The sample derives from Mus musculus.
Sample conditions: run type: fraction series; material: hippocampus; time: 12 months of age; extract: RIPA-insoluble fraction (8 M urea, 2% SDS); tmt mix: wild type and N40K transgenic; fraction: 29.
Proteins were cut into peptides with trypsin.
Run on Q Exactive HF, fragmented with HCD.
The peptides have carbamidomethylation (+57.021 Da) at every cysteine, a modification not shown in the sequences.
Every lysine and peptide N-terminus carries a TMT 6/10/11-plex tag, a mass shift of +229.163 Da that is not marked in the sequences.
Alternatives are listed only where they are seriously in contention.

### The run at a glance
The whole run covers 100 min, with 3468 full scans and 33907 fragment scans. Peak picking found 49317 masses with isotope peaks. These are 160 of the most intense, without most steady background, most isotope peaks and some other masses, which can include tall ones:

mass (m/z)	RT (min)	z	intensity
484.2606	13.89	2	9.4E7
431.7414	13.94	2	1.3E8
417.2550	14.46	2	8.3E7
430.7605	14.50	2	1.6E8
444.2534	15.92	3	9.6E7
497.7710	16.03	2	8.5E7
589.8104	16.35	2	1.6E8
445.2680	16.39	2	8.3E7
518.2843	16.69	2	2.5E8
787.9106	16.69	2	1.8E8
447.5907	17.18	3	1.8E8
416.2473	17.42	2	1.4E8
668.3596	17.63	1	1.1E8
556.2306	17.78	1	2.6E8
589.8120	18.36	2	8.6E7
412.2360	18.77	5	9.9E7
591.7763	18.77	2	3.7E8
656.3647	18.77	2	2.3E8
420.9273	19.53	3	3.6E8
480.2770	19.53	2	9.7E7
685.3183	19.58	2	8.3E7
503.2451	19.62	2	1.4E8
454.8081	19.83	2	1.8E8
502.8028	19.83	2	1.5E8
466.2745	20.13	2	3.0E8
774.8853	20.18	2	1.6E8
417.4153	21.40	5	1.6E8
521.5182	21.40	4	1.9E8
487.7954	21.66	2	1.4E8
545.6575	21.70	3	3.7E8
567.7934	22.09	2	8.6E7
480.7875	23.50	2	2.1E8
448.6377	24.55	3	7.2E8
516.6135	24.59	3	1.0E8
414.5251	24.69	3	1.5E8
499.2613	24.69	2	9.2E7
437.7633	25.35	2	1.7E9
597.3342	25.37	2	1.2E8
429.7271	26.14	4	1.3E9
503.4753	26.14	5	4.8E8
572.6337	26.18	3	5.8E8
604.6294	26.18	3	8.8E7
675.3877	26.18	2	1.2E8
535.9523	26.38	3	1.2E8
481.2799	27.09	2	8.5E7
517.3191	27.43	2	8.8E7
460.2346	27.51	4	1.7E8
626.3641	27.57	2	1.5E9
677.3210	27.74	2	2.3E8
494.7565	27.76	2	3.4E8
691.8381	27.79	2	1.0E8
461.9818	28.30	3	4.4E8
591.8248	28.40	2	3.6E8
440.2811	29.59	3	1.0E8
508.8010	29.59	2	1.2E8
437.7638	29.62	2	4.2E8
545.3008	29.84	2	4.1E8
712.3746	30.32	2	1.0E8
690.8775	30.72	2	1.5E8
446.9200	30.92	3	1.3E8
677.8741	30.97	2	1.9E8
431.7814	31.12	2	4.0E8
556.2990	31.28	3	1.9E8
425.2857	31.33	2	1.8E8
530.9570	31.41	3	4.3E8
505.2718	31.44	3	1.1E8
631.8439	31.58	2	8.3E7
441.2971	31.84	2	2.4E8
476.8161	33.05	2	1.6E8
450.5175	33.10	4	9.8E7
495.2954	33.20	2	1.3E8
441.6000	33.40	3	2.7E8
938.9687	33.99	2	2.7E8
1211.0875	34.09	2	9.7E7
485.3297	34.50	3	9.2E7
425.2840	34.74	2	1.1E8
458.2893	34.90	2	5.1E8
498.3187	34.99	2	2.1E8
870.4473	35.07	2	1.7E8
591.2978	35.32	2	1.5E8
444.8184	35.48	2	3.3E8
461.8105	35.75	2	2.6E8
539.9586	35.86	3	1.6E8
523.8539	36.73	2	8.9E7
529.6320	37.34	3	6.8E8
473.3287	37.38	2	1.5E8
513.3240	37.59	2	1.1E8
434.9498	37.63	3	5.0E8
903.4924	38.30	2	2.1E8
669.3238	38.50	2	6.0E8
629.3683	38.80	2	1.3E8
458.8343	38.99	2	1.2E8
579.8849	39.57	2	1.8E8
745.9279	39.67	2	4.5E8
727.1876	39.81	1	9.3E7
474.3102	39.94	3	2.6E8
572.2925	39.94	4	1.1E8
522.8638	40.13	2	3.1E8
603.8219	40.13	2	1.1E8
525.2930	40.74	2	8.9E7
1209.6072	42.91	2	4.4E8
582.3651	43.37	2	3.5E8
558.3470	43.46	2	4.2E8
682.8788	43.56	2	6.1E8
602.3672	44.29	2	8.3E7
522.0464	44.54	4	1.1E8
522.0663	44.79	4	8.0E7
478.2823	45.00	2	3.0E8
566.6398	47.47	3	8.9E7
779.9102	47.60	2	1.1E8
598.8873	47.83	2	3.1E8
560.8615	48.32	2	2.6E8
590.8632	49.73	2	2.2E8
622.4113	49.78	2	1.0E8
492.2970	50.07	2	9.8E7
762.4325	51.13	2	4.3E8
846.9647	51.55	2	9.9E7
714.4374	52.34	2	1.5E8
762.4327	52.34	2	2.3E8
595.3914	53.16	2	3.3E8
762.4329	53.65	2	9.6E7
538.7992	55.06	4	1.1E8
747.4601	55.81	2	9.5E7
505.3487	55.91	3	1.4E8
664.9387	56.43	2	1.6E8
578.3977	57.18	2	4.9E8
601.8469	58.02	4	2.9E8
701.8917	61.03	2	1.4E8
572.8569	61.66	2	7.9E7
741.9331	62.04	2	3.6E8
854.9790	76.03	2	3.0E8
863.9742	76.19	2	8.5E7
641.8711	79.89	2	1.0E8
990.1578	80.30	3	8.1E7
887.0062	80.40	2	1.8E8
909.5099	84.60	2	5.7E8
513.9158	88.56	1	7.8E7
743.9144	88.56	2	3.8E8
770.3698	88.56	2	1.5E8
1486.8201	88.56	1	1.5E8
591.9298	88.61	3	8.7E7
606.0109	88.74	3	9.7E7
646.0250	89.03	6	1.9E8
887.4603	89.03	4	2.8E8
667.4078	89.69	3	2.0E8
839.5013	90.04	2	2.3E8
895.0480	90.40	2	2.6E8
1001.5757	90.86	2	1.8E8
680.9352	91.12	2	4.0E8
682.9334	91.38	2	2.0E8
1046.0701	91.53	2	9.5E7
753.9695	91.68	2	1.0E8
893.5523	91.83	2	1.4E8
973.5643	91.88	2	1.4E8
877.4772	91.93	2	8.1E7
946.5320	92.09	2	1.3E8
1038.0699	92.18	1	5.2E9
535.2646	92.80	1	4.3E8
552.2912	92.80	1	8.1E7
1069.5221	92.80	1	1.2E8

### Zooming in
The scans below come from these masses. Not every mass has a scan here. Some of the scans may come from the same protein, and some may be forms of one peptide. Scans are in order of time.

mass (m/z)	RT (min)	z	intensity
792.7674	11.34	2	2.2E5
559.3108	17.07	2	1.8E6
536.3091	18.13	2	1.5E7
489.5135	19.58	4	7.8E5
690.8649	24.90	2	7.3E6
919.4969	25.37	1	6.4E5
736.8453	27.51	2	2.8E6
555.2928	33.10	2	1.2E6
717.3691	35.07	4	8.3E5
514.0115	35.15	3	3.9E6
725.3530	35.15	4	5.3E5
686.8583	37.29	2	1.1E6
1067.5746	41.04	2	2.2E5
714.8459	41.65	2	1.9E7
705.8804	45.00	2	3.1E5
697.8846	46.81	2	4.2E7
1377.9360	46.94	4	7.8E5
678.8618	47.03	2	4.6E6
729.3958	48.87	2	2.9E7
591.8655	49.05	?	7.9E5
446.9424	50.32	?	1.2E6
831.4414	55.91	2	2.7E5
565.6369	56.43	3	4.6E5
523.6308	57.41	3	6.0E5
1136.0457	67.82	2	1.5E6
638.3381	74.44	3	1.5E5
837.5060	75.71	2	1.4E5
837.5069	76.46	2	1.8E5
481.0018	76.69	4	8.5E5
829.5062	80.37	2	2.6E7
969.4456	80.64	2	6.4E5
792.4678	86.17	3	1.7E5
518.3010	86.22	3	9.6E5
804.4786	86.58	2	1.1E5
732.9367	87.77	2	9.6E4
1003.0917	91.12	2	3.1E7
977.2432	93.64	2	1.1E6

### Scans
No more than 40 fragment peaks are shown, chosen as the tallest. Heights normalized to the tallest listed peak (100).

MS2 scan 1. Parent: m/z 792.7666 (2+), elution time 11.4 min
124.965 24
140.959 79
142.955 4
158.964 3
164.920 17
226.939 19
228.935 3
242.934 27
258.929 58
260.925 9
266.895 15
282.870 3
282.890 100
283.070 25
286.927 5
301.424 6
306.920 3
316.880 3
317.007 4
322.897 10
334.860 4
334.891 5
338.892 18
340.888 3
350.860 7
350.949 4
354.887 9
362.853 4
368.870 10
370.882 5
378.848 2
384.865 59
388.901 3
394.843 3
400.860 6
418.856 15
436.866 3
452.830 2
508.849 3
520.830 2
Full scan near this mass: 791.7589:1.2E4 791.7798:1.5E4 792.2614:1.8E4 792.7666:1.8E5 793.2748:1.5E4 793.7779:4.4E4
Fragment annotation: none made
Rank 1: no confident match

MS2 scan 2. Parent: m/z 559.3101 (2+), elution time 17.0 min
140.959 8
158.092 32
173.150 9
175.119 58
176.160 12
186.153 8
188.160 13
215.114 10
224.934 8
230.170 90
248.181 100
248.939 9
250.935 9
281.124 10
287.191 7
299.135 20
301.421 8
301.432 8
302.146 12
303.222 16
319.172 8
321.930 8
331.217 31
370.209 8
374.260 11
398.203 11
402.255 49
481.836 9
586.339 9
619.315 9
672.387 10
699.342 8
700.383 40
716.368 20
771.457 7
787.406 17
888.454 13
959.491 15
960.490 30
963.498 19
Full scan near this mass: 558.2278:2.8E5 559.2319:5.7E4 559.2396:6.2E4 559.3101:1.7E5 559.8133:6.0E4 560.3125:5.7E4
Fragment annotation: 158.092 y1-NH3; 175.119 y1; 215.114 y2-NH3; 230.170 whole tag; 281.124 int. PSN-H2O; 299.135 int. PSN; 302.146 y3-NH3; 303.222 a1; 319.172 y3; 331.217 b1; 374.260 a2; 398.203 int. PSNV; 402.255 b2; 586.339 b4; 619.315 y6; 672.387 a5; 699.342 y7-NH3; 700.383 b5; 716.368 y7; 787.406 y8
Rank 1: TAPSNVSGR (confident, 99%)

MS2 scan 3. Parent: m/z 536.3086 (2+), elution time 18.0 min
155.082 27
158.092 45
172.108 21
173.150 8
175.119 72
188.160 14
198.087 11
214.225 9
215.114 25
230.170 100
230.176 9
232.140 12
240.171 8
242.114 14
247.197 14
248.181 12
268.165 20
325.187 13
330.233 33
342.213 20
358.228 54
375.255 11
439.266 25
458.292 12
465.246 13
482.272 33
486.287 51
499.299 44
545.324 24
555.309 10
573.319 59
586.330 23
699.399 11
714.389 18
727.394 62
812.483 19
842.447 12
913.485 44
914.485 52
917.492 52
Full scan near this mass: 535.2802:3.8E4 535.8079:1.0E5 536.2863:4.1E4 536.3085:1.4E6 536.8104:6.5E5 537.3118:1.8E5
Fragment annotation: 155.082 int. PG; 158.092 y1-NH3; 175.119 y1; 215.114 y2-NH3; 230.170 whole tag; 232.140 y2; 242.114 int. SPG; 268.165 int. PGL; 325.187 int. PGLG; 330.233 a1; 358.228 b1; 458.292 a2; 482.272 y5-NH3; 486.287 b2; 499.299 y5; 545.324 a3; 555.309 b3-H2O; 573.319 b3; 586.330 y6; 699.399 a5; 714.389 y7; 727.394 b5
Rank 1: QQSPGLGR (confident, 99%)

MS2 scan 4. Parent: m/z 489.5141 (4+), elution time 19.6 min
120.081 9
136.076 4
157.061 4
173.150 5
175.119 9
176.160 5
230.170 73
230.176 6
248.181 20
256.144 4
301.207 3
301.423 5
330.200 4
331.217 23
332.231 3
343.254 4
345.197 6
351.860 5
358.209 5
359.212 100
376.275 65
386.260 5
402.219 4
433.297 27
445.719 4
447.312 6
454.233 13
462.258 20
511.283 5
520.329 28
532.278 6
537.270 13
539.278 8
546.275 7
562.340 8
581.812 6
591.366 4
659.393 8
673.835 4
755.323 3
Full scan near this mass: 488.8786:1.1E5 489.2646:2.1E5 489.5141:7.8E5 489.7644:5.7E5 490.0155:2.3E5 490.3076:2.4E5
Fragment annotation: 230.170 whole tag; 345.197 b1; 376.275 y1; 402.219 b2; 433.297 y2; 445.719 b6-NH3++; 454.233 b6++; 511.283 a3; 520.329 y3; 537.270 b8-H2O++; 539.278 b3; 546.275 b8++; 591.366 y4; 673.835 b11-H2O++
Rank 1: DGHPRDPSVSSASGK (confident, 99%)

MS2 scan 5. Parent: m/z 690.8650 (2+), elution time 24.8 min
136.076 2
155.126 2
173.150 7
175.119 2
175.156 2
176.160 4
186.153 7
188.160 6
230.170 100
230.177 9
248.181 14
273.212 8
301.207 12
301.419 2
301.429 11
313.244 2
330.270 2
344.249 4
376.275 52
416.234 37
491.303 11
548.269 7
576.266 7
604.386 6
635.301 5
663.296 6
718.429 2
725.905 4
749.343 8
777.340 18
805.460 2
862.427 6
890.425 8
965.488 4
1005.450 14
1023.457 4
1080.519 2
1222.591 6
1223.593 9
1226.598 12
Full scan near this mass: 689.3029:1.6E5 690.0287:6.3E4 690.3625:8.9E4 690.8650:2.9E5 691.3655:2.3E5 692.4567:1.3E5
Fragment annotation: 230.170 whole tag; 273.212 a1; 301.207 b1; 376.275 y1; 416.234 b2; 491.303 y2; 548.269 a3; 576.266 b3; 604.386 y3; 635.301 a4; 663.296 b4; 718.429 y4; 749.343 a5; 777.340 b5; 805.460 y5; 862.427 a6; 890.425 b6; 965.488 y6; 1005.450 b7; 1080.519 y7
Rank 1: ADCSNIDK (confident, 99%)

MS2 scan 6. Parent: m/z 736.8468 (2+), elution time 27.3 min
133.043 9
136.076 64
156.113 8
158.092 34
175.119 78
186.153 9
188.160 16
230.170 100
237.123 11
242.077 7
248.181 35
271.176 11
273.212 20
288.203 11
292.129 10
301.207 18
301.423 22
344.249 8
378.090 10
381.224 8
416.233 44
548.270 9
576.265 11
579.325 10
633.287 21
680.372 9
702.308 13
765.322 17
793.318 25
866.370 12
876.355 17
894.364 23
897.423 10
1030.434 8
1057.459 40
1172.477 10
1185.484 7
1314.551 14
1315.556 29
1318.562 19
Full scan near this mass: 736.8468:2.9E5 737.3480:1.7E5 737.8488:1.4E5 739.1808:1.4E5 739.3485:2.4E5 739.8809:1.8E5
Fragment annotation: 133.043 immonium C(cam); 136.076 immonium Y; 158.092 y1-NH3; 175.119 y1; 230.170 whole tag; 271.176 y2-NH3; 273.212 a1; 288.203 y2; 292.129 int. YQ; 301.207 b1; 378.090 int. CGC; 416.233 b2; 548.270 a3; 576.265 b3; 579.325 y4; 633.287 b4; 680.372 y5; 765.322 a5; 793.318 b5; 866.370 a6; 876.355 b6-H2O; 894.364 b6; 897.423 y7; 1057.459 y8; 1172.477 y9; 1185.484 b8
Rank 1: ADCGCTYQLR (confident, 99%)

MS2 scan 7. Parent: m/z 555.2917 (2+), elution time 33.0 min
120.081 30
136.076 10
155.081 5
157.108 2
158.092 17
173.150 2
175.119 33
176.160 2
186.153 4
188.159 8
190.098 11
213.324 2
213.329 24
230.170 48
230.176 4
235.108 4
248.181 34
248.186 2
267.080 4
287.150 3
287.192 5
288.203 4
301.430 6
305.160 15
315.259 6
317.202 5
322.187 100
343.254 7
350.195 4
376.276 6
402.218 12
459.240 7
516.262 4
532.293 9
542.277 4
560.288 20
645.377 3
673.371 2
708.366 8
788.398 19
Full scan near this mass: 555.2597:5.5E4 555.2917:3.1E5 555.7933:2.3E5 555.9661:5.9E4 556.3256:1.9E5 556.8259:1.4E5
Fragment annotation: 120.081 immonium F; 157.108 y1-H2O; 158.092 y1-NH3; 175.119 y1; 230.170 whole tag; 305.160 y2-NH3; 317.202 b1; 322.187 y2; 532.293 a3; 542.277 b3-H2O; 560.288 b3; 645.377 a4; 673.371 b4; 788.398 b5
Rank 1: SNELDFR (leaning, 80%)

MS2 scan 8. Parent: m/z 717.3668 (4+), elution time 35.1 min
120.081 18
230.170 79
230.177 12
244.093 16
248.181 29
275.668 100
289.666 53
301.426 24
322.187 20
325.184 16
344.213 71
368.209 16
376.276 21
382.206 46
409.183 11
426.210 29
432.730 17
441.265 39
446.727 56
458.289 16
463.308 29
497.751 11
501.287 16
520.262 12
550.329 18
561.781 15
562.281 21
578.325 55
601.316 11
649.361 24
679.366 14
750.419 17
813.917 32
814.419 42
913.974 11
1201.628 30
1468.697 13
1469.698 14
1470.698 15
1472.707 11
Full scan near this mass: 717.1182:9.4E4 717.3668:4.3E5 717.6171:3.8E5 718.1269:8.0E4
Fragment annotation: 120.081 immonium F; 230.170 whole tag; 244.093 int. NE; 289.666 b3++; 325.184 b4++; 344.213 b1; 376.276 y1; 382.206 b5++; 426.210 int. PGDR; 441.265 b2; 446.727 b6++; 463.308 y2; 520.262 b7++; 550.329 a3; 561.781 b8-H2O++; 562.281 b8-H2O++ isotope; 578.325 b3; 601.316 y9++; 649.361 b4; 679.366 y10++; 750.419 y5; 813.917 y13++; 814.419 y13++ isotope; 913.974 y15++; 1201.628 y9
Rank 1: NPHANEFTVPGDRPPEQSAESK with an M+1 precursor (fairly confident, 90%)

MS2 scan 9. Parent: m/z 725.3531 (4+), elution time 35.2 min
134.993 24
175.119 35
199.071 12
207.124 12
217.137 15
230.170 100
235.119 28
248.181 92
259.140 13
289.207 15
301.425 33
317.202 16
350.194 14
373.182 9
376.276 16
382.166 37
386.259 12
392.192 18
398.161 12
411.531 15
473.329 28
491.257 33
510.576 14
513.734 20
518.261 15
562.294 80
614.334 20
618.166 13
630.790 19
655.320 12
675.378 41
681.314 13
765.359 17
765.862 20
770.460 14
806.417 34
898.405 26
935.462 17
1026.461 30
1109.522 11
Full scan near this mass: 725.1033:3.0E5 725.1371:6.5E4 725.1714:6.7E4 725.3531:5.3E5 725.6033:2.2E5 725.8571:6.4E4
Fragment annotation: 175.119 y1; 207.124 int. PH-CO; 230.170 whole tag; 235.119 int. PH; 259.140 y2-NH3; 373.182 y3-NH3; 392.192 b5++; 491.257 y4; 513.734 b7++; 518.261 b3; 562.294 y5; 630.790 b9++; 655.320 b4; 675.378 y6; 681.314 b10++; 765.359 b5-H2O; 806.417 y7; 898.405 b6; 935.462 y8; 1026.461 b7; 1109.522 y10
Rank 1: AGCHQDQPHTVSIQSSEMIATNTR with an M+1 precursor (confident, 98%)

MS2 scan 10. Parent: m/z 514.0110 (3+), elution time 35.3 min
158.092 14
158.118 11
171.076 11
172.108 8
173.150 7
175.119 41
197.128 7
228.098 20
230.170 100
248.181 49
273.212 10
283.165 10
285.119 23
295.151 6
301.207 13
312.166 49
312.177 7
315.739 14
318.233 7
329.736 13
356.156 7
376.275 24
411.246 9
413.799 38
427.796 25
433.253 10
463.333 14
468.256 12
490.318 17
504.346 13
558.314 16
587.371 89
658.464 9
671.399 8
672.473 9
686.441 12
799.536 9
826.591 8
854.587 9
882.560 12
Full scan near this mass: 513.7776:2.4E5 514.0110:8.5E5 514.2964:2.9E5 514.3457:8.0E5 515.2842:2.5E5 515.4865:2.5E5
Fragment annotation: 230.170 whole tag; 273.212 a1; 301.207 b1; 329.736 b2++; 376.275 y1; 427.796 b4++; 490.318 y2; 587.371 y3; 658.464 b2; 686.441 y4; 826.591 a4; 854.587 b4; 882.560 y6
Rank 1: AKPVVPNK (confident, 99%)

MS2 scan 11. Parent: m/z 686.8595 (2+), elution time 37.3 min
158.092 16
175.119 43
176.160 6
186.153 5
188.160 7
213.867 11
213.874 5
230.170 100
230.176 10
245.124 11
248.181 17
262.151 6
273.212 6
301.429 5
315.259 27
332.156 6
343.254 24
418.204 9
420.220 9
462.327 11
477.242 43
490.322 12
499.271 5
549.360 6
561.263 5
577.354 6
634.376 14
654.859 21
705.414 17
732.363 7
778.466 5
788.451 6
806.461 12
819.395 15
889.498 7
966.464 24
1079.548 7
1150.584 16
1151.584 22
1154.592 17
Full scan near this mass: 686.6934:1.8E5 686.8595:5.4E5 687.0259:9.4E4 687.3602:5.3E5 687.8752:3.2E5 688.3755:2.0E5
Fragment annotation: 158.092 y1-NH3; 175.119 y1; 230.170 whole tag; 245.124 y2-NH3; 262.151 y2; 315.259 a1; 332.156 y3-NH3; 343.254 b1; 420.220 y4; 462.327 a2; 490.322 b2; 549.360 a3; 577.354 b3; 634.376 b4; 654.859 precursor-CH4SO++; 705.414 b5; 732.363 y8-CH4SO; 778.466 a6; 788.451 b6-H2O; 806.461 b6; 819.395 y9-CH4SO; 889.498 b7-CH4SO; 966.464 y10-CH4SO
Rank 1: LFSGATM[+15.9949]ASSR (confident, 99%)

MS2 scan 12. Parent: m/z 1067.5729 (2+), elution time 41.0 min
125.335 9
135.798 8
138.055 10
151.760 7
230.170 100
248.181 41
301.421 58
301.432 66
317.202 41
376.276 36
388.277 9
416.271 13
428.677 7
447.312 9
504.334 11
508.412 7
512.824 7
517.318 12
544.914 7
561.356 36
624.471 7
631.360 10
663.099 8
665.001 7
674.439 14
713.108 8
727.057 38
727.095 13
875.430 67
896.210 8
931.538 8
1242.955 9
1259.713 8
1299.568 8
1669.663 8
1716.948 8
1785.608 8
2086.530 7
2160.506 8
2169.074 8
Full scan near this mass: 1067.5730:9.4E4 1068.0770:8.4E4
Fragment annotation: 230.170 whole tag; 317.202 b1; 376.276 y1; 388.277 a2; 416.271 b2; 447.312 y2; 504.334 y3; 517.318 b3; 561.356 y4; 631.360 b4; 674.439 y5; 875.430 b6; 931.538 y7; 1259.713 y10
Rank 1: SVTNEDVTQEQLGGAK (confident, 99%)

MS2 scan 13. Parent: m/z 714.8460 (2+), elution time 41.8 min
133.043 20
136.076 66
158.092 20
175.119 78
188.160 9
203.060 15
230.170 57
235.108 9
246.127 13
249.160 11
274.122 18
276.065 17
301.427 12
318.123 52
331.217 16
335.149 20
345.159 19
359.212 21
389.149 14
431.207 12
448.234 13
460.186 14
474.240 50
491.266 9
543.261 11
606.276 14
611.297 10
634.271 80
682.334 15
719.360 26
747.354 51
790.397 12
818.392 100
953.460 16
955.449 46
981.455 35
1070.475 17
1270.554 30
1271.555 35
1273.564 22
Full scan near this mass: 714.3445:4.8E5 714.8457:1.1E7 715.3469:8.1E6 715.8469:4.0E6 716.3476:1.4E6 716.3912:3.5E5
Fragment annotation: 133.043 immonium C(cam); 136.076 immonium Y; 158.092 y1-NH3; 175.119 y1; 230.170 whole tag; 235.108 int. AY; 246.127 int. CI-CO; 274.122 int. CI; 276.065 int. DC; 318.123 y2-NH3; 331.217 a1; 335.149 y2; 345.159 int. CIA; 359.212 b1; 389.149 int. DCI; 431.207 y3-NH3; 448.234 y3; 460.186 int. DCIA; 474.240 b2; 606.276 a3; 611.297 y4; 634.271 b3; 682.334 y5; 719.360 a4; 747.354 b4; 790.397 a5; 818.392 b5; 953.460 a6; 955.449 y7; 981.455 b6; 1070.475 y8
Rank 1: EDCIAYICR (confident, 99%)

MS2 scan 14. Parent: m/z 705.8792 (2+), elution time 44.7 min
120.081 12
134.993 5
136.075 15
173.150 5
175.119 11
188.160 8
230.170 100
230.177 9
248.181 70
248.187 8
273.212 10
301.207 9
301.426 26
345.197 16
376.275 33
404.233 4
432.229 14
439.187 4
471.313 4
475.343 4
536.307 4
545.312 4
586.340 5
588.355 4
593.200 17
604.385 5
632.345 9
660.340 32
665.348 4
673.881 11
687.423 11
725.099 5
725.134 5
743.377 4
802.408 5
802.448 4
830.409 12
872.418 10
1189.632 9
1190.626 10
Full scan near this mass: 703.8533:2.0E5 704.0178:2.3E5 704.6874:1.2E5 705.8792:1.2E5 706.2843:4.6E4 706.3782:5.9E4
Fragment annotation: 230.170 whole tag; 345.197 b1; 376.275 y1; 404.233 a2; 432.229 b2; 475.343 y2; 545.312 b3; 604.385 y3; 632.345 a4; 660.340 b4; 673.881 precursor-CH4SO++; 687.423 y4-CH4SO; 743.377 b5-CH4SO; 802.448 y5-CH4SO; 872.418 b6-CH4SO
Rank 1: DSLDM[+15.9949]EVK (confident, 99%)

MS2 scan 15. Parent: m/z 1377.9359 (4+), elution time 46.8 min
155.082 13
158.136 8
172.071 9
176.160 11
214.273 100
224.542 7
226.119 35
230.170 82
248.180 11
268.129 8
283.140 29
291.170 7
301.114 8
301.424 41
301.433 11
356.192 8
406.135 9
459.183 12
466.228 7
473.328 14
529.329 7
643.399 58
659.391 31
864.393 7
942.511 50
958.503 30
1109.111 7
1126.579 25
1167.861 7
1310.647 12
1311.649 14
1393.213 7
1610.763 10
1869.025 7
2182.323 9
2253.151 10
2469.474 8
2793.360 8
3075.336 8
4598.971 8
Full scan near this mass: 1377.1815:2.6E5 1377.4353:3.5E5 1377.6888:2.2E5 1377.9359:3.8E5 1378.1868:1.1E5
Fragment annotation: none made
Rank 1: unidentified

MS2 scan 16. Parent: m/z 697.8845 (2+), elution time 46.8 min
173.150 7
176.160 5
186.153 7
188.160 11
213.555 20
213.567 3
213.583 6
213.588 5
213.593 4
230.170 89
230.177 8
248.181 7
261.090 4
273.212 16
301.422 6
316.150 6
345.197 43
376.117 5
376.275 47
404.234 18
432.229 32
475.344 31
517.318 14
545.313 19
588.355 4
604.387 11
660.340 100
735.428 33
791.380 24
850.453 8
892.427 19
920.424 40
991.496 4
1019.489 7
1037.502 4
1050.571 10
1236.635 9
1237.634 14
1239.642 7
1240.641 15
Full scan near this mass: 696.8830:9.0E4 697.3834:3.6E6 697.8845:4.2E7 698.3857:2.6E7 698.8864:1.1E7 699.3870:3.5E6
Relative to scan 14, the neutral mass is about 15.99 Da lighter. Recurring here: scan 14's b1, b2, b3, b4, y1, y2 and y3.
Fragment annotation: 230.170 whole tag; 261.090 int. ME; 316.150 int. SLD; 345.197 b1; 376.117 int. DME; 376.275 y1; 404.234 a2; 432.229 b2; 475.344 y2; 517.318 a3; 545.313 b3; 604.387 y3; 660.340 b4; 735.428 y4; 791.380 b5; 850.453 y5; 892.427 a6; 920.424 b6; 991.496 a7; 1019.489 b7; 1050.571 y7
Rank 1: DSLDMEVK (confident, 99%)

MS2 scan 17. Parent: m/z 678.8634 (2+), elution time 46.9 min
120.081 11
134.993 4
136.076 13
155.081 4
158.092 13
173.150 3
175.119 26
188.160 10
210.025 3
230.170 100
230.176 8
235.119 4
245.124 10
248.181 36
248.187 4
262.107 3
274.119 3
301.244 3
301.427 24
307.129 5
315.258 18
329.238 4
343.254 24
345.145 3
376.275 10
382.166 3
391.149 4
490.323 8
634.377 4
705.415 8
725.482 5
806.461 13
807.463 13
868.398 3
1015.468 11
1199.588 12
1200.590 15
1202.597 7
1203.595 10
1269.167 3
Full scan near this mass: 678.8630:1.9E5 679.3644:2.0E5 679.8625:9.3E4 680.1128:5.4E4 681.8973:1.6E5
Compared with scan 11, this peptide measures about 15.99 Da lighter. Shared peaks include scan 11's b1, b2, b4, b5, b6 and y1.
Fragment annotation: 120.081 immonium F; 158.092 y1-NH3; 175.119 y1; 230.170 whole tag; 245.124 y2-NH3; 315.258 a1; 343.254 b1; 490.323 b2; 634.377 b4; 705.415 b5; 806.461 b6; 807.463 b6 isotope
Rank 1: LFSGATMASSR (confident, 99%)

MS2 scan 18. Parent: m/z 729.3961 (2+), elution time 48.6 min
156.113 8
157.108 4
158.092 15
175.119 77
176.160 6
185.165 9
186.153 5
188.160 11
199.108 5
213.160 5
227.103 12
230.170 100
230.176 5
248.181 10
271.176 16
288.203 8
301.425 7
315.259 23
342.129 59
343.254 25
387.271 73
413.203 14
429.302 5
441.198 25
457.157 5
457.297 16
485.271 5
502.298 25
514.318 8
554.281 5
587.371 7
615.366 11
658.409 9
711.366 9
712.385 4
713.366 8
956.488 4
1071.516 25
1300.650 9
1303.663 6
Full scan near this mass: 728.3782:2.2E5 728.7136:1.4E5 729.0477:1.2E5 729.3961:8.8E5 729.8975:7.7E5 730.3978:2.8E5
Fragment annotation: 157.108 y1-H2O; 158.092 y1-NH3; 175.119 y1; 185.165 int. VI-CO; 199.108 int. PE-CO; 213.160 int. VI; 227.103 int. PE; 230.170 whole tag; 271.176 y2-NH3; 288.203 y2; 315.259 a1; 342.129 int. DPE; 343.254 b1; 387.271 y3; 429.302 a2; 441.198 int. PEDV; 457.157 int. DPED; 457.297 b2; 485.271 y4-NH3; 502.298 y4; 514.318 b3; 554.281 int. PEDVI; 587.371 a4; 615.366 b4; 711.366 y6-NH3; 712.385 b5-H2O; 713.366 b5-NH3; 956.488 b7; 1071.516 b8
Rank 1: LNGTDPEDVIR (confident, 99%)

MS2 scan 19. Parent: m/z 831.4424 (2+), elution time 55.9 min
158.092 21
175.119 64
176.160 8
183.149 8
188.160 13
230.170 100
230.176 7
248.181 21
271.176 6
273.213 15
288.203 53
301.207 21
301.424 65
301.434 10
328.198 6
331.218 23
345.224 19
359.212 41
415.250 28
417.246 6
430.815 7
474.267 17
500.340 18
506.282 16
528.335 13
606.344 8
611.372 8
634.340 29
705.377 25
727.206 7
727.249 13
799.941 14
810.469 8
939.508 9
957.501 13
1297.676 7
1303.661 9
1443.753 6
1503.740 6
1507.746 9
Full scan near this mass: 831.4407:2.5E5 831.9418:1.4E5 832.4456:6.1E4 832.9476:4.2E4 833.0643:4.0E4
Fragment annotation: 158.092 y1-NH3; 175.119 y1; 230.170 whole tag; 271.176 y2-NH3; 288.203 y2; 328.198 y3-NH3; 331.218 a1; 345.224 y3; 359.212 b1; 474.267 y4; 506.282 b2; 606.344 a3; 634.340 b3; 705.377 b4; 957.501 y9; 1303.661 y12
Rank 1: EFQAPIGSEEGLR (confident, 99%)

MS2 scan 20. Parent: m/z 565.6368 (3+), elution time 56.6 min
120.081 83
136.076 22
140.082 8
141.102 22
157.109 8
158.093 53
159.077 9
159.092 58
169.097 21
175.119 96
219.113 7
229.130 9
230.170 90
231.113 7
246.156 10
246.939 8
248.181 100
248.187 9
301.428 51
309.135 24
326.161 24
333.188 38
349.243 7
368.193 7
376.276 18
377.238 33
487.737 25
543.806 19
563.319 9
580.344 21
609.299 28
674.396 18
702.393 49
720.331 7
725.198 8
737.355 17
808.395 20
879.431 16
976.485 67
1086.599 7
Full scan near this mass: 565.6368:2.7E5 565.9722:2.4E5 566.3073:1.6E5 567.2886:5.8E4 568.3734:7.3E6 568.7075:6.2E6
Fragment annotation: 120.081 immonium F; 141.102 int. PA-CO; 157.109 y1-H2O; 158.093 y1-NH3; 159.077 int. SA; 159.092 immonium W; 169.097 int. PA; 175.119 y1; 229.130 y2-NH3; 230.170 whole tag; 246.156 y2; 333.188 y3; 349.243 a1; 368.193 int. PAAQ; 377.238 b1; 543.806 b7++; 563.319 b2; 609.299 y5; 702.393 b3-NH3; 720.331 y6-NH3; 737.355 y6; 808.395 y7; 879.431 y8; 976.485 y9; 1086.599 b7
Rank 1: FWRPAAQFESAR (confident, 99%)

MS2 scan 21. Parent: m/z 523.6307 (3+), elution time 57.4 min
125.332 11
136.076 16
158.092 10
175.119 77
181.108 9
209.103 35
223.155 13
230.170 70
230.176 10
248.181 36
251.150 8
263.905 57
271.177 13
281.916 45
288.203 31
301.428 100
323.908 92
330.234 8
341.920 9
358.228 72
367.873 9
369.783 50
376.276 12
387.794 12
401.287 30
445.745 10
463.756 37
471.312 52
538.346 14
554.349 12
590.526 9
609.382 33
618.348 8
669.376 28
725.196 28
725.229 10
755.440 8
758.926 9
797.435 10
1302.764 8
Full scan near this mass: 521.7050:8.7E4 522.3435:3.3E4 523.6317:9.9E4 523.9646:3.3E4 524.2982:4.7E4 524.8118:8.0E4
Fragment annotation: 158.092 y1-NH3; 175.119 y1; 230.170 whole tag; 271.177 y2-NH3; 288.203 y2; 330.234 a1; 358.228 b1; 401.287 y3; 471.312 b2; 538.346 y4; 554.349 b3-CH4SO; 609.382 y5; 618.348 b3; 669.376 b4-CH4SO; 797.435 b5-CH4SO
Rank 1: QLM[+15.9949]DQVAHILR (confident, 99%)

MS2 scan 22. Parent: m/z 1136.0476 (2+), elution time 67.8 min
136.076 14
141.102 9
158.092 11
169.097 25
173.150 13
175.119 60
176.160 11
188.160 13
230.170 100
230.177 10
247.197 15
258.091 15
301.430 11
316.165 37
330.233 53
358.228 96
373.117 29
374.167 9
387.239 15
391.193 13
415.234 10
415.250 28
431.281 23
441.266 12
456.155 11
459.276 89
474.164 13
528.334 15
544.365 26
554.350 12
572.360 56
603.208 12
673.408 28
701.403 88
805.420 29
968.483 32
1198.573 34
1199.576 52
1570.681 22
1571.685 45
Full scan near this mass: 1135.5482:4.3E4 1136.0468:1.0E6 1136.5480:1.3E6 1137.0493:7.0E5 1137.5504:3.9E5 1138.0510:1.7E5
Fragment annotation: 136.076 immonium Y; 141.102 int. PA-CO; 158.092 y1-NH3; 169.097 int. PA; 175.119 y1; 230.170 whole tag; 258.091 int. PC; 316.165 int. PAF; 330.233 a1; 358.228 b1; 373.117 int. PCD; 374.167 y3-NH3; 391.193 y3; 415.234 int. PAFV; 431.281 a2; 441.266 b2-H2O; 459.276 b2; 474.164 int. PCDT; 544.365 a3; 554.350 b3-H2O; 572.360 b3; 603.208 int. PCDTE; 673.408 a4; 701.403 b4; 805.420 y7; 968.483 y8; 1198.573 y10; 1570.681 y13
Rank 1: QTLEPCDTEYPAFVSER (confident, 99%)

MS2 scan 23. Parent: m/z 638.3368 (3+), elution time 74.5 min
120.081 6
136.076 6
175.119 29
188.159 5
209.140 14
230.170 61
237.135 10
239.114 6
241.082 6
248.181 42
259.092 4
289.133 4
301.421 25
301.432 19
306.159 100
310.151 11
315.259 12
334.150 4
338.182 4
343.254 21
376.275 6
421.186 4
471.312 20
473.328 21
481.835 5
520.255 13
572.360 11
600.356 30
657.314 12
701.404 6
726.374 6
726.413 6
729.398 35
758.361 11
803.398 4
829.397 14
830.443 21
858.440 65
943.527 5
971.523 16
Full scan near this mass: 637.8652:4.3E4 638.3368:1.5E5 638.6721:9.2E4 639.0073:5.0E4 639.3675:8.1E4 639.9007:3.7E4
Fragment annotation: 175.119 y1; 209.140 int. HV-CO; 230.170 whole tag; 237.135 int. HV; 239.114 int. TH; 241.082 int. EE-H2O; 259.092 int. EE; 289.133 y2-NH3; 306.159 y2; 310.151 int. ATH; 315.259 a1; 338.182 int. THV; 343.254 b1; 421.186 y3; 471.312 b2; 520.255 y4; 572.360 a3; 600.356 b3; 657.314 y5; 701.404 a4; 729.398 b4; 758.361 y6; 829.397 y7; 830.443 a5; 858.440 b5; 943.527 a6; 971.523 b6
Rank 1: LQEEELLATHVDMR (confident, 99%)

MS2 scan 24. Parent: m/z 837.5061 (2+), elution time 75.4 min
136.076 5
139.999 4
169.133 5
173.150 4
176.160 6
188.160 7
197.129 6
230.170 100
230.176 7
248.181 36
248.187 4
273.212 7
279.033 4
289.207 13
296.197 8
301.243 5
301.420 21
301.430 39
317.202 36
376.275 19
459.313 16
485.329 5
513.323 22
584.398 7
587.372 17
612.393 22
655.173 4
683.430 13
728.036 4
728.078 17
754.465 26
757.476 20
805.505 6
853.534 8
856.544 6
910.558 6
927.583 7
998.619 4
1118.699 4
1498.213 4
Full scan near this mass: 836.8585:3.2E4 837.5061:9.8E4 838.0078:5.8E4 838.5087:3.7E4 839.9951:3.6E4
Fragment annotation: 230.170 whole tag; 289.207 a1; 296.197 int. PVV; 317.202 b1; 376.275 y1; 459.313 y2-CH4SO; 485.329 a3; 513.323 b3; 584.398 a4; 587.372 y3-CH4SO; 612.393 b4; 683.430 b5; 754.465 b6; 757.476 y5-CH4SO; 805.505 precursor-CH4SO++; 853.534 b7; 856.544 y6-CH4SO; 910.558 b8; 927.583 y7-CH4SO; 998.619 y8-CH4SO
Rank 1: SPVVAAVGIQM[+15.9949]K (confident, 99%)

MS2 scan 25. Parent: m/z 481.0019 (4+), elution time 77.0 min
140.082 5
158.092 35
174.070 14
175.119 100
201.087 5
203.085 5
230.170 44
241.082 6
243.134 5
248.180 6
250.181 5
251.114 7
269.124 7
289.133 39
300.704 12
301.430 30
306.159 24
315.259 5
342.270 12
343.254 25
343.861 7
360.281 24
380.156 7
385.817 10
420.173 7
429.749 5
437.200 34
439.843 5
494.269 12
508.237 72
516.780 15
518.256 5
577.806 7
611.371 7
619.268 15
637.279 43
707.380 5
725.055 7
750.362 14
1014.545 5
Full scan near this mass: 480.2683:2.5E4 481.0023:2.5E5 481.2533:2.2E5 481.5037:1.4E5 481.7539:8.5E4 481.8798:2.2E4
Fragment annotation: 158.092 y1-NH3; 175.119 y1; 201.087 int. EA; 203.085 int. AM; 230.170 whole tag; 243.134 int. LE; 250.181 b2++; 289.133 y2-NH3; 306.159 y2; 315.259 a1; 343.254 b1; 420.173 y3-NH3; 437.200 y3; 508.237 y4; 518.256 y8++; 577.806 b7-NH3++; 611.371 b3-NH3; 619.268 y5-H2O; 637.279 y5; 707.380 b9++; 750.362 y6
Rank 1: LREEEERLEAMMR (confident, 99%)

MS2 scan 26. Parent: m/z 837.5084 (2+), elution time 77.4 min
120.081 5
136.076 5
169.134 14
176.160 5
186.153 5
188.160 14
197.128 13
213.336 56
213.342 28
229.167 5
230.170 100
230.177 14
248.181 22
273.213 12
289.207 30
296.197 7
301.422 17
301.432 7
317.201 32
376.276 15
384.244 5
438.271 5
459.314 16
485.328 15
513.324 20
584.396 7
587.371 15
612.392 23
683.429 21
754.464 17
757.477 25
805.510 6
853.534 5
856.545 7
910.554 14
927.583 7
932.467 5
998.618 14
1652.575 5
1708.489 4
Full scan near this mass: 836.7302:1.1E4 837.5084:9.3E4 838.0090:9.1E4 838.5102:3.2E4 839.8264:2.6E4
Same precursor as scan 24, but 2 min later. The peaks in common include that scan's b1, b3, b4, b5, b6, b7, b8 and y1.
Fragment annotation: 230.170 whole tag; 289.207 a1; 296.197 int. PVV; 317.201 b1; 376.276 y1; 438.271 int. PVVAA; 459.314 y2-CH4SO; 485.328 a3; 513.324 b3; 584.396 a4; 587.371 y3-CH4SO; 612.392 b4; 683.429 b5; 754.464 b6; 757.477 y5-CH4SO; 805.510 precursor-CH4SO++; 853.534 b7; 856.545 y6-CH4SO; 910.554 b8; 927.583 y7-CH4SO; 998.618 y8-CH4SO
Rank 1: SPVVAAVGIQM[+15.9949]K (confident, 99%)

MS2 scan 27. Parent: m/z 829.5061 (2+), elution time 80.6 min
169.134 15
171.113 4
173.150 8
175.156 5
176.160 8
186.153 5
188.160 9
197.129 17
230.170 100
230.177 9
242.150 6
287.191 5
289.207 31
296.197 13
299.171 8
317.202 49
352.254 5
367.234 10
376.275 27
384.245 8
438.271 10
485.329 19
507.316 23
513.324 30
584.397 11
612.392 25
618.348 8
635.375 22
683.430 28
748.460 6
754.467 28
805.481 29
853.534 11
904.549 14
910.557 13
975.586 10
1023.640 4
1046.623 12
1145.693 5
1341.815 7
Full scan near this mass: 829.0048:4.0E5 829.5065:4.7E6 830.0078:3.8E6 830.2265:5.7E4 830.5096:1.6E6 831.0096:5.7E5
Relative to scan 24, this peptide measures about 16.00 Da lighter. Recurring here: that scan's b1, b3, b4, b5, b6, b7, b8 and y1.
Fragment annotation: 169.134 int. PV-CO; 171.113 int. VA; 197.129 int. PV; 230.170 whole tag; 242.150 int. IQ; 289.207 a1; 296.197 int. PVV; 299.171 int. GIQ; 317.202 b1; 367.234 int. PVVA; 376.275 y1; 438.271 int. PVVAA; 485.329 a3; 507.316 y2; 513.324 b3; 584.397 a4; 612.392 b4; 618.348 y3-NH3; 635.375 y3; 683.430 b5; 748.460 y4; 754.467 b6; 805.481 y5; 853.534 b7; 904.549 y6; 910.557 b8; 975.586 y7; 1023.640 b9; 1046.623 y8; 1145.693 y9; 1341.815 y11
Rank 1: SPVVAAVGIQMK (confident, 99%)

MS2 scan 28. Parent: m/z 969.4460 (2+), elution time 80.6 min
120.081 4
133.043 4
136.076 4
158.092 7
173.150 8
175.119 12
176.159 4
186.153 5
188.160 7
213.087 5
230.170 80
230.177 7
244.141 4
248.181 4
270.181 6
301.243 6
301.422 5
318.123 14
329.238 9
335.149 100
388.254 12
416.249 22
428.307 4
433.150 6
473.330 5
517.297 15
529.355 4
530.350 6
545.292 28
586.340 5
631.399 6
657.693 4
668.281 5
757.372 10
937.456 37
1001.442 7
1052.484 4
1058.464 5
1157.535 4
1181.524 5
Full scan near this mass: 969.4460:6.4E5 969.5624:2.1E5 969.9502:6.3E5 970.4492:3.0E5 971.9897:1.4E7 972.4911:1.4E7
Fragment annotation: 120.081 immonium F; 133.043 immonium C(cam); 158.092 y1-NH3; 175.119 y1; 213.087 int. PD; 230.170 whole tag; 270.181 int. GVI; 318.123 y2-NH3; 335.149 y2; 388.254 a1; 416.249 b1; 433.150 y3-NH3; 517.297 a2; 545.292 b2; 668.281 y5; 757.372 b4; 937.456 y8; 1001.442 b6; 1052.484 y9; 1058.464 b7; 1157.535 b8; 1181.524 y10
Rank 1: WEPDEN[+0.9840]GVIAFDCR (confident, 99%)

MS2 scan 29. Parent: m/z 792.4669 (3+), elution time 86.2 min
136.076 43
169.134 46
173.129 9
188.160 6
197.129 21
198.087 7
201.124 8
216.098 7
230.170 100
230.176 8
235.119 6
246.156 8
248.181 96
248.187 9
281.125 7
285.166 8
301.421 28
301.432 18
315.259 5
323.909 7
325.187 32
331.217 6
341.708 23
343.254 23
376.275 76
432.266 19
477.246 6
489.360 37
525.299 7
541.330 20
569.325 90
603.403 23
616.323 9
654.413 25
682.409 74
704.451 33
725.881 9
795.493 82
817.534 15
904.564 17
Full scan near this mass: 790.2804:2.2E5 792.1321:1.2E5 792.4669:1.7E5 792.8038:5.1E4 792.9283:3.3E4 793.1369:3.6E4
Fragment annotation: 136.076 immonium Y; 169.134 int. PV-CO; 173.129 int. SL-CO; 197.129 int. PV; 198.087 int. QS-H2O; 201.124 int. SL; 216.098 int. QS; 230.170 whole tag; 285.166 b3++; 325.187 int. PVQ; 331.217 b1; 341.708 b4++; 376.275 y1; 432.266 b2; 489.360 y2; 541.330 a3; 569.325 b3; 603.403 y3; 654.413 a4; 682.409 b4; 704.451 y4; 795.493 b5; 817.534 y5; 904.564 y6
Rank 1: TTHLLPVQSTYSLTNIK with an M+1 precursor (confident, 99%)

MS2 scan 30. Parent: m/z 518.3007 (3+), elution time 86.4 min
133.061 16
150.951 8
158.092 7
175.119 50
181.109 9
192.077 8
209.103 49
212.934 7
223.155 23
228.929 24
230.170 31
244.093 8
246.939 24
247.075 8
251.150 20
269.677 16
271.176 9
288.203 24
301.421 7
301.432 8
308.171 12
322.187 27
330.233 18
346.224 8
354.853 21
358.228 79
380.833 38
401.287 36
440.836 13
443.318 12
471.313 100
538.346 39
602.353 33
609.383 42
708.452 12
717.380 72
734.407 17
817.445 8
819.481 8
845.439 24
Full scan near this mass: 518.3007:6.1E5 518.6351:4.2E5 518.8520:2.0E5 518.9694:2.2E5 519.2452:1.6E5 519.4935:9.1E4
Relative to scan 21, this peptide measures about 15.99 Da lighter. The peaks in common include that scan's b1, b2, y1, y2, y3, y4 and y5. Shifted by that mass: scan 21's b3 to 602.353.
Fragment annotation: 158.092 y1-NH3; 175.119 y1; 181.109 int. AH-CO; 209.103 int. AH; 223.155 int. HI-CO; 230.170 whole tag; 244.093 int. DQ; 247.075 int. MD; 251.150 int. HI; 269.677 y4++; 271.176 y2-NH3; 288.203 y2; 308.171 int. VAH; 322.187 int. AHI; 330.233 a1; 358.228 b1; 401.287 y3; 443.318 a2; 471.313 b2; 538.346 y4; 602.353 b3; 609.383 y5; 708.452 y6; 717.380 b4; 817.445 a5; 819.481 y7-NH3; 845.439 b5
Rank 1: QLMDQVAHILR (confident, 99%)

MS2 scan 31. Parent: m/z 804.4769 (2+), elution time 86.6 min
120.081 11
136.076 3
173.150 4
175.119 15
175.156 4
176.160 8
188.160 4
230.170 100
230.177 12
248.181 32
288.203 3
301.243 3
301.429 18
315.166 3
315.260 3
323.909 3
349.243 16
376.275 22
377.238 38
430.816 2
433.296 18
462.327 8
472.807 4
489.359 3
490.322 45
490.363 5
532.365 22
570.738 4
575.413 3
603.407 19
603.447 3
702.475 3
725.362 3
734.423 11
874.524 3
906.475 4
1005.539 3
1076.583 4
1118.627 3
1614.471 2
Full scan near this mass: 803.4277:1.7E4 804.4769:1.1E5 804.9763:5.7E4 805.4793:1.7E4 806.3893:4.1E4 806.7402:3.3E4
Fragment annotation: 120.081 immonium F; 230.170 whole tag; 349.243 a1; 376.275 y1; 377.238 b1; 433.296 y2; 462.327 a2; 490.322 b2; 532.365 y3; 575.413 a3; 603.407 b3; 702.475 b4; 734.423 y5; 874.524 b6; 906.475 y7; 1005.539 y8; 1076.583 b8; 1118.627 y9
Rank 1: FLLVGDSDVGK (confident, 99%)

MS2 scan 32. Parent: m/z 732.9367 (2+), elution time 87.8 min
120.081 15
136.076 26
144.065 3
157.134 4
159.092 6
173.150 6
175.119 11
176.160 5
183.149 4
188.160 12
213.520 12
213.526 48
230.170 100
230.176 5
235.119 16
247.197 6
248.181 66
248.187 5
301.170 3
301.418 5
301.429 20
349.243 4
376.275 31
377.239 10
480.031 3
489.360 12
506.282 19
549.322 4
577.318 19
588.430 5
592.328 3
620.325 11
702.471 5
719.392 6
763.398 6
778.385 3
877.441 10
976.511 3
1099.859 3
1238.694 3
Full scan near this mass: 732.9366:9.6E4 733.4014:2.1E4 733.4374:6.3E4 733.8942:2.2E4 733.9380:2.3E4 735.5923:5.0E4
Fragment annotation: 120.081 immonium F; 159.092 immonium W; 230.170 whole tag; 349.243 a1; 376.275 y1; 377.239 b1; 489.360 y2; 506.282 b2; 549.322 a3; 577.318 b3; 588.430 y3; 702.471 y4; 763.398 b4; 877.441 b5; 976.511 b6
Rank 1: FEAWNVIK (confident, 99%)

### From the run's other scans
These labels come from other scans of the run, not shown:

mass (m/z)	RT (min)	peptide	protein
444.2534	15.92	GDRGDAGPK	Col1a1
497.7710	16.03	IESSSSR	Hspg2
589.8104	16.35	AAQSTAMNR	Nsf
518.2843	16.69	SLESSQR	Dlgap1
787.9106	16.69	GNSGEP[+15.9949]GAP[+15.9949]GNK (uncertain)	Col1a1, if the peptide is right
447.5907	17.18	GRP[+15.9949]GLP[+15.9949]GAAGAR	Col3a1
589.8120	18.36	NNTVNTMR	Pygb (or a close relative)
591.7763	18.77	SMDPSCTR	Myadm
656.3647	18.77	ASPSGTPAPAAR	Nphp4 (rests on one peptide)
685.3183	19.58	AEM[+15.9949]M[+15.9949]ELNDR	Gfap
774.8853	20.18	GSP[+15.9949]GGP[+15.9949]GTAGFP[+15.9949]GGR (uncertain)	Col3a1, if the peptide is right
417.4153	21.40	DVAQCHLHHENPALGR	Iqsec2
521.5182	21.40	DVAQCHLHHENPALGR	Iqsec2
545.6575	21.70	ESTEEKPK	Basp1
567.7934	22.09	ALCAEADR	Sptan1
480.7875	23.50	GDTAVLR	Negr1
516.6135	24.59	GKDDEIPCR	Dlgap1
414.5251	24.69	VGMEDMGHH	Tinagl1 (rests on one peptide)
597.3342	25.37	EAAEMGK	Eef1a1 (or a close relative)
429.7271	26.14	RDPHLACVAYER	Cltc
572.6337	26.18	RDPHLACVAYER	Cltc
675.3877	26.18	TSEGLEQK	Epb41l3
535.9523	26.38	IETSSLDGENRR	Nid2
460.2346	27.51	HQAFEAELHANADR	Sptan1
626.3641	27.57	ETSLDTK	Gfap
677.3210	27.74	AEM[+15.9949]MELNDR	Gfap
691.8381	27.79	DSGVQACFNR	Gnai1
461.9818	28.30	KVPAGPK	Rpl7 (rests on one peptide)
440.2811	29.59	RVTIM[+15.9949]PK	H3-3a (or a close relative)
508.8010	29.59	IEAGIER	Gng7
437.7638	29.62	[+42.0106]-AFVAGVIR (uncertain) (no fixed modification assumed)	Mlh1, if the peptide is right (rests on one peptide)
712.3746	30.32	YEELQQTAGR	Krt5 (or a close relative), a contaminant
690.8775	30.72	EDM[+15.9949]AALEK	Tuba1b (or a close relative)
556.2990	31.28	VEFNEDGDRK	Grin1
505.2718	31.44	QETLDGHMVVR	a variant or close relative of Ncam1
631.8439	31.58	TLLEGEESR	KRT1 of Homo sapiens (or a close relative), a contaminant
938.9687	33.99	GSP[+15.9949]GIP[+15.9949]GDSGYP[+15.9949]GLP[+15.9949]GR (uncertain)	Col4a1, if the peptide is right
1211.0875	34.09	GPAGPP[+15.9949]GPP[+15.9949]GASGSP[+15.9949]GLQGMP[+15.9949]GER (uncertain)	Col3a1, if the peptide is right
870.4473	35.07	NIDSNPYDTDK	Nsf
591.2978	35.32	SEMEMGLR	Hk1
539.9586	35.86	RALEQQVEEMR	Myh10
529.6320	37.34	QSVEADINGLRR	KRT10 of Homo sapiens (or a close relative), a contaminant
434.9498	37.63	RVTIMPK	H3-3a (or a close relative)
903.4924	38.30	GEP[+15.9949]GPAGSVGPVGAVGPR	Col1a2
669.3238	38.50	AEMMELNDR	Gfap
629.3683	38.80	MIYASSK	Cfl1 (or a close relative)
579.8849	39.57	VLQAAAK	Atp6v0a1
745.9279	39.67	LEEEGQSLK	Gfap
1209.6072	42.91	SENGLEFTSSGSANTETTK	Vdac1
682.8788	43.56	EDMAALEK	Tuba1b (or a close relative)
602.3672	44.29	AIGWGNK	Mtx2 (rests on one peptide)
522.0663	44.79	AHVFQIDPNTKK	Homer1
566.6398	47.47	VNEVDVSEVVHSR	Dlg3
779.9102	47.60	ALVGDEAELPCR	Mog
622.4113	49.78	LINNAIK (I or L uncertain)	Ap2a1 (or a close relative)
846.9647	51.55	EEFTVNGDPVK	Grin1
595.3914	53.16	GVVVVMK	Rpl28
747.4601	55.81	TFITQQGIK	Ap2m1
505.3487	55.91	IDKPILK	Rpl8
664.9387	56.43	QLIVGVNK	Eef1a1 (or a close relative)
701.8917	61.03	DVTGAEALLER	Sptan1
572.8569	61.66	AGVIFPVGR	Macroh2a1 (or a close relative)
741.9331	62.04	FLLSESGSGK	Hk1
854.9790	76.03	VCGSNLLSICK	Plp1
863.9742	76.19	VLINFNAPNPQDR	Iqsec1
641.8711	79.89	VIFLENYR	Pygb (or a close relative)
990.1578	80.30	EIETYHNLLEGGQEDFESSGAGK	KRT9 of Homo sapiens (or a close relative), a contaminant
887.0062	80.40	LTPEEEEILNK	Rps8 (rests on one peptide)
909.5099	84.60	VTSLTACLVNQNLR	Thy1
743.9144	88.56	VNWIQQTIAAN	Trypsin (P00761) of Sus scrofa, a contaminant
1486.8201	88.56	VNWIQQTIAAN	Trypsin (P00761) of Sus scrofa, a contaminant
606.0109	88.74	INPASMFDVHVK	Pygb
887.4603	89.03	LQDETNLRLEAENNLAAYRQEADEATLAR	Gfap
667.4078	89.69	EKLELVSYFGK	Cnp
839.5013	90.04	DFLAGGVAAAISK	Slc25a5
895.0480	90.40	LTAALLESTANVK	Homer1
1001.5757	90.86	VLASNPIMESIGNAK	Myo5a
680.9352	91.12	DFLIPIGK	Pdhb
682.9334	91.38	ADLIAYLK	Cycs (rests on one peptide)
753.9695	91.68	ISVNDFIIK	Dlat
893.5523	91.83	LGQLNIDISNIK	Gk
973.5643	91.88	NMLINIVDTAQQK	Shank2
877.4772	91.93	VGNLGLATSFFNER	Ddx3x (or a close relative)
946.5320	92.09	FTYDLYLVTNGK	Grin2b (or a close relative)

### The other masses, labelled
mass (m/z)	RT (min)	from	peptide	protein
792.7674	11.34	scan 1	unknown	-
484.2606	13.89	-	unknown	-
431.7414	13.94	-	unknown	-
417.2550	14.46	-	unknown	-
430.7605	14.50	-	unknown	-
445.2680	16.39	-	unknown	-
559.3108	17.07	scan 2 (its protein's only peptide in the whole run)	TAPSNVSGR	Cntn5 (rests on one peptide)
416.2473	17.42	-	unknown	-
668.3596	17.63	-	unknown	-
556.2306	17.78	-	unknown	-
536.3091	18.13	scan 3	QQSPGLGR	Slc25a12
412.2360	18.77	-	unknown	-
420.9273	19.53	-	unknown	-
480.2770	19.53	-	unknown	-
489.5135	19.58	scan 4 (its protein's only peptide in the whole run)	DGHPRDPSVSSASGK	Rapgef1 (rests on one peptide)
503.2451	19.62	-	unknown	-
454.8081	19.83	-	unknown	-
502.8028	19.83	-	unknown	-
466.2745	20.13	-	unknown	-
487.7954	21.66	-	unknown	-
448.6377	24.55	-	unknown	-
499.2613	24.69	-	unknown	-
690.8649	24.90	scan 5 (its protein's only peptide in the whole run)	ADCSNIDK	Mob4 (rests on one peptide)
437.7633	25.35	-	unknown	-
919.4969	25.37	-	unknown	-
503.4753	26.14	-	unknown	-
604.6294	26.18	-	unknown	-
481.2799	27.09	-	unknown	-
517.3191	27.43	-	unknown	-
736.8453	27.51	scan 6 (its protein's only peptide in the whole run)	ADCGCTYQLR	Fbxo6 (rests on one peptide)
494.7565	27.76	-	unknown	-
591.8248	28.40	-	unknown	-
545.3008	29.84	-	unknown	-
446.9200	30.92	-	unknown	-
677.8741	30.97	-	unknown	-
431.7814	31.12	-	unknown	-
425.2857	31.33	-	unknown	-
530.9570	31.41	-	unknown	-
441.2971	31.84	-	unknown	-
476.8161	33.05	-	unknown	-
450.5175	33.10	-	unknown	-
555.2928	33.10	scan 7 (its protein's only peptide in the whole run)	SNELDFR (uncertain)	Grhl3, if the peptide is right (rests on one peptide)
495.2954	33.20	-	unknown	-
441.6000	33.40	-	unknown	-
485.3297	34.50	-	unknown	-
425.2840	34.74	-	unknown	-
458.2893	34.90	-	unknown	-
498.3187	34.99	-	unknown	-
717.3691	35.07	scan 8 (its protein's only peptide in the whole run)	NPHANEFTVPGDRPPEQSAESK with an M+1 precursor	Pcnx1 (rests on one peptide)
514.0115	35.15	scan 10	AKPVVPNK	Map7d2
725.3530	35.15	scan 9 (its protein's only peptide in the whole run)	AGCHQDQPHTVSIQSSEMIATNTR with an M+1 precursor	Bltp3b (rests on one peptide)
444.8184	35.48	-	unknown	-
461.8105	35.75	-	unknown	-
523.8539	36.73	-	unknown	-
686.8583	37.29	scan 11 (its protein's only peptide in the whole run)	LFSGATM[+15.9949]ASSR	Slc25a10 (rests on one peptide)
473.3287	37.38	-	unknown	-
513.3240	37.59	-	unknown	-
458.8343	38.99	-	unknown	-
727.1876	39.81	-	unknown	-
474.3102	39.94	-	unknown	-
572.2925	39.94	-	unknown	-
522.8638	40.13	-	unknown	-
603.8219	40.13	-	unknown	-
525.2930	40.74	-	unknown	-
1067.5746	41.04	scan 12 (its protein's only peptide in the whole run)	SVTNEDVTQEQLGGAK	Pccb (rests on one peptide)
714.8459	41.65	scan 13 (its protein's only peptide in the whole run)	EDCIAYICR	Mink1 (rests on one peptide)
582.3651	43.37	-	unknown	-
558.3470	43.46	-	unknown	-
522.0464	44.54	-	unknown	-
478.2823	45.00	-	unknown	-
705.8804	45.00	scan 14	DSLDM[+15.9949]EVK	Sh3gl2
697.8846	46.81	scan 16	DSLDMEVK	Sh3gl2
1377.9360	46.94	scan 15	unknown	-
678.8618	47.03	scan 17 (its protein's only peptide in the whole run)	LFSGATMASSR	Slc25a10 (rests on one peptide)
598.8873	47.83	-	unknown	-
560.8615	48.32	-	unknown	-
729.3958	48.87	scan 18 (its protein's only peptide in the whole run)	LNGTDPEDVIR	Myl12b (or a close relative) (rests on one peptide)
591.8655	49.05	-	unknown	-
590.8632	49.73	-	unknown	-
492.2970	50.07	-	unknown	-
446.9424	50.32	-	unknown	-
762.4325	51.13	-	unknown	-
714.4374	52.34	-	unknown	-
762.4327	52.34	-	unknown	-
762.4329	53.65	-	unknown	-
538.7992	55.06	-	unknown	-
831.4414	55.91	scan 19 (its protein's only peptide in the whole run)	EFQAPIGSEEGLR	Exd2 (rests on one peptide)
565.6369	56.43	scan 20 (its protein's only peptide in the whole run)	FWRPAAQFESAR	Clstn2 (rests on one peptide)
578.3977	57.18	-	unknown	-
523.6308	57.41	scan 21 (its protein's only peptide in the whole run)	QLM[+15.9949]DQVAHILR	Ptprn2 (rests on one peptide)
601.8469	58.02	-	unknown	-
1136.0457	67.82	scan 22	QTLEPCDTEYPAFVSER	Cacna2d3
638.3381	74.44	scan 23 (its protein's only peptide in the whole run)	LQEEELLATHVDMR	Ccdc50 (rests on one peptide)
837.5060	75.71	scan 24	SPVVAAVGIQM[+15.9949]K	Cacna2d3
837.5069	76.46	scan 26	SPVVAAVGIQM[+15.9949]K	Cacna2d3
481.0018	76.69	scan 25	LREEEERLEAMMR	Map7d2
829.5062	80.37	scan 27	SPVVAAVGIQMK	Cacna2d3
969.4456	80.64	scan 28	WEPDEN[+0.9840]GVIAFDCR	Cacna2d3
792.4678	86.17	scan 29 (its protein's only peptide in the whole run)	TTHLLPVQSTYSLTNIK with an M+1 precursor	Nktr (rests on one peptide)
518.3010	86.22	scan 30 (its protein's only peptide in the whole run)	QLMDQVAHILR	Ptprn2 (rests on one peptide)
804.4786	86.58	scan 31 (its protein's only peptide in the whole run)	FLLVGDSDVGK	Rab40c (or a close relative) (rests on one peptide)
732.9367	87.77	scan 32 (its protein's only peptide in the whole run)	FEAWNVIK	Il16 (rests on one peptide)
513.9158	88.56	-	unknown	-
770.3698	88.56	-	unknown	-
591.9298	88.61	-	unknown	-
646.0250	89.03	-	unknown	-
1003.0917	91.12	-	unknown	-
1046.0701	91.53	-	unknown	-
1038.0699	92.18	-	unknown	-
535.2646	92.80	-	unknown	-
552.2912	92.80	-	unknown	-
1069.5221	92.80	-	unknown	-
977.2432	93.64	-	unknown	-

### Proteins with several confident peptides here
- Scans 10 and 25: 2 peptides of MAP7 domain-containing protein 2 (Map7d2, A2AG50). These scans cover residues 142-154 and 628-635 of its 781 residues.
- Scans 22, 24, 26, 27 and 28: 3 peptides of Voltage-dependent calcium channel subunit alpha-2/delta-3 (Cacna2d3, Q9Z1L5). These scans cover residues 229-242, 812-823 and 964-980 of its 1091 residues.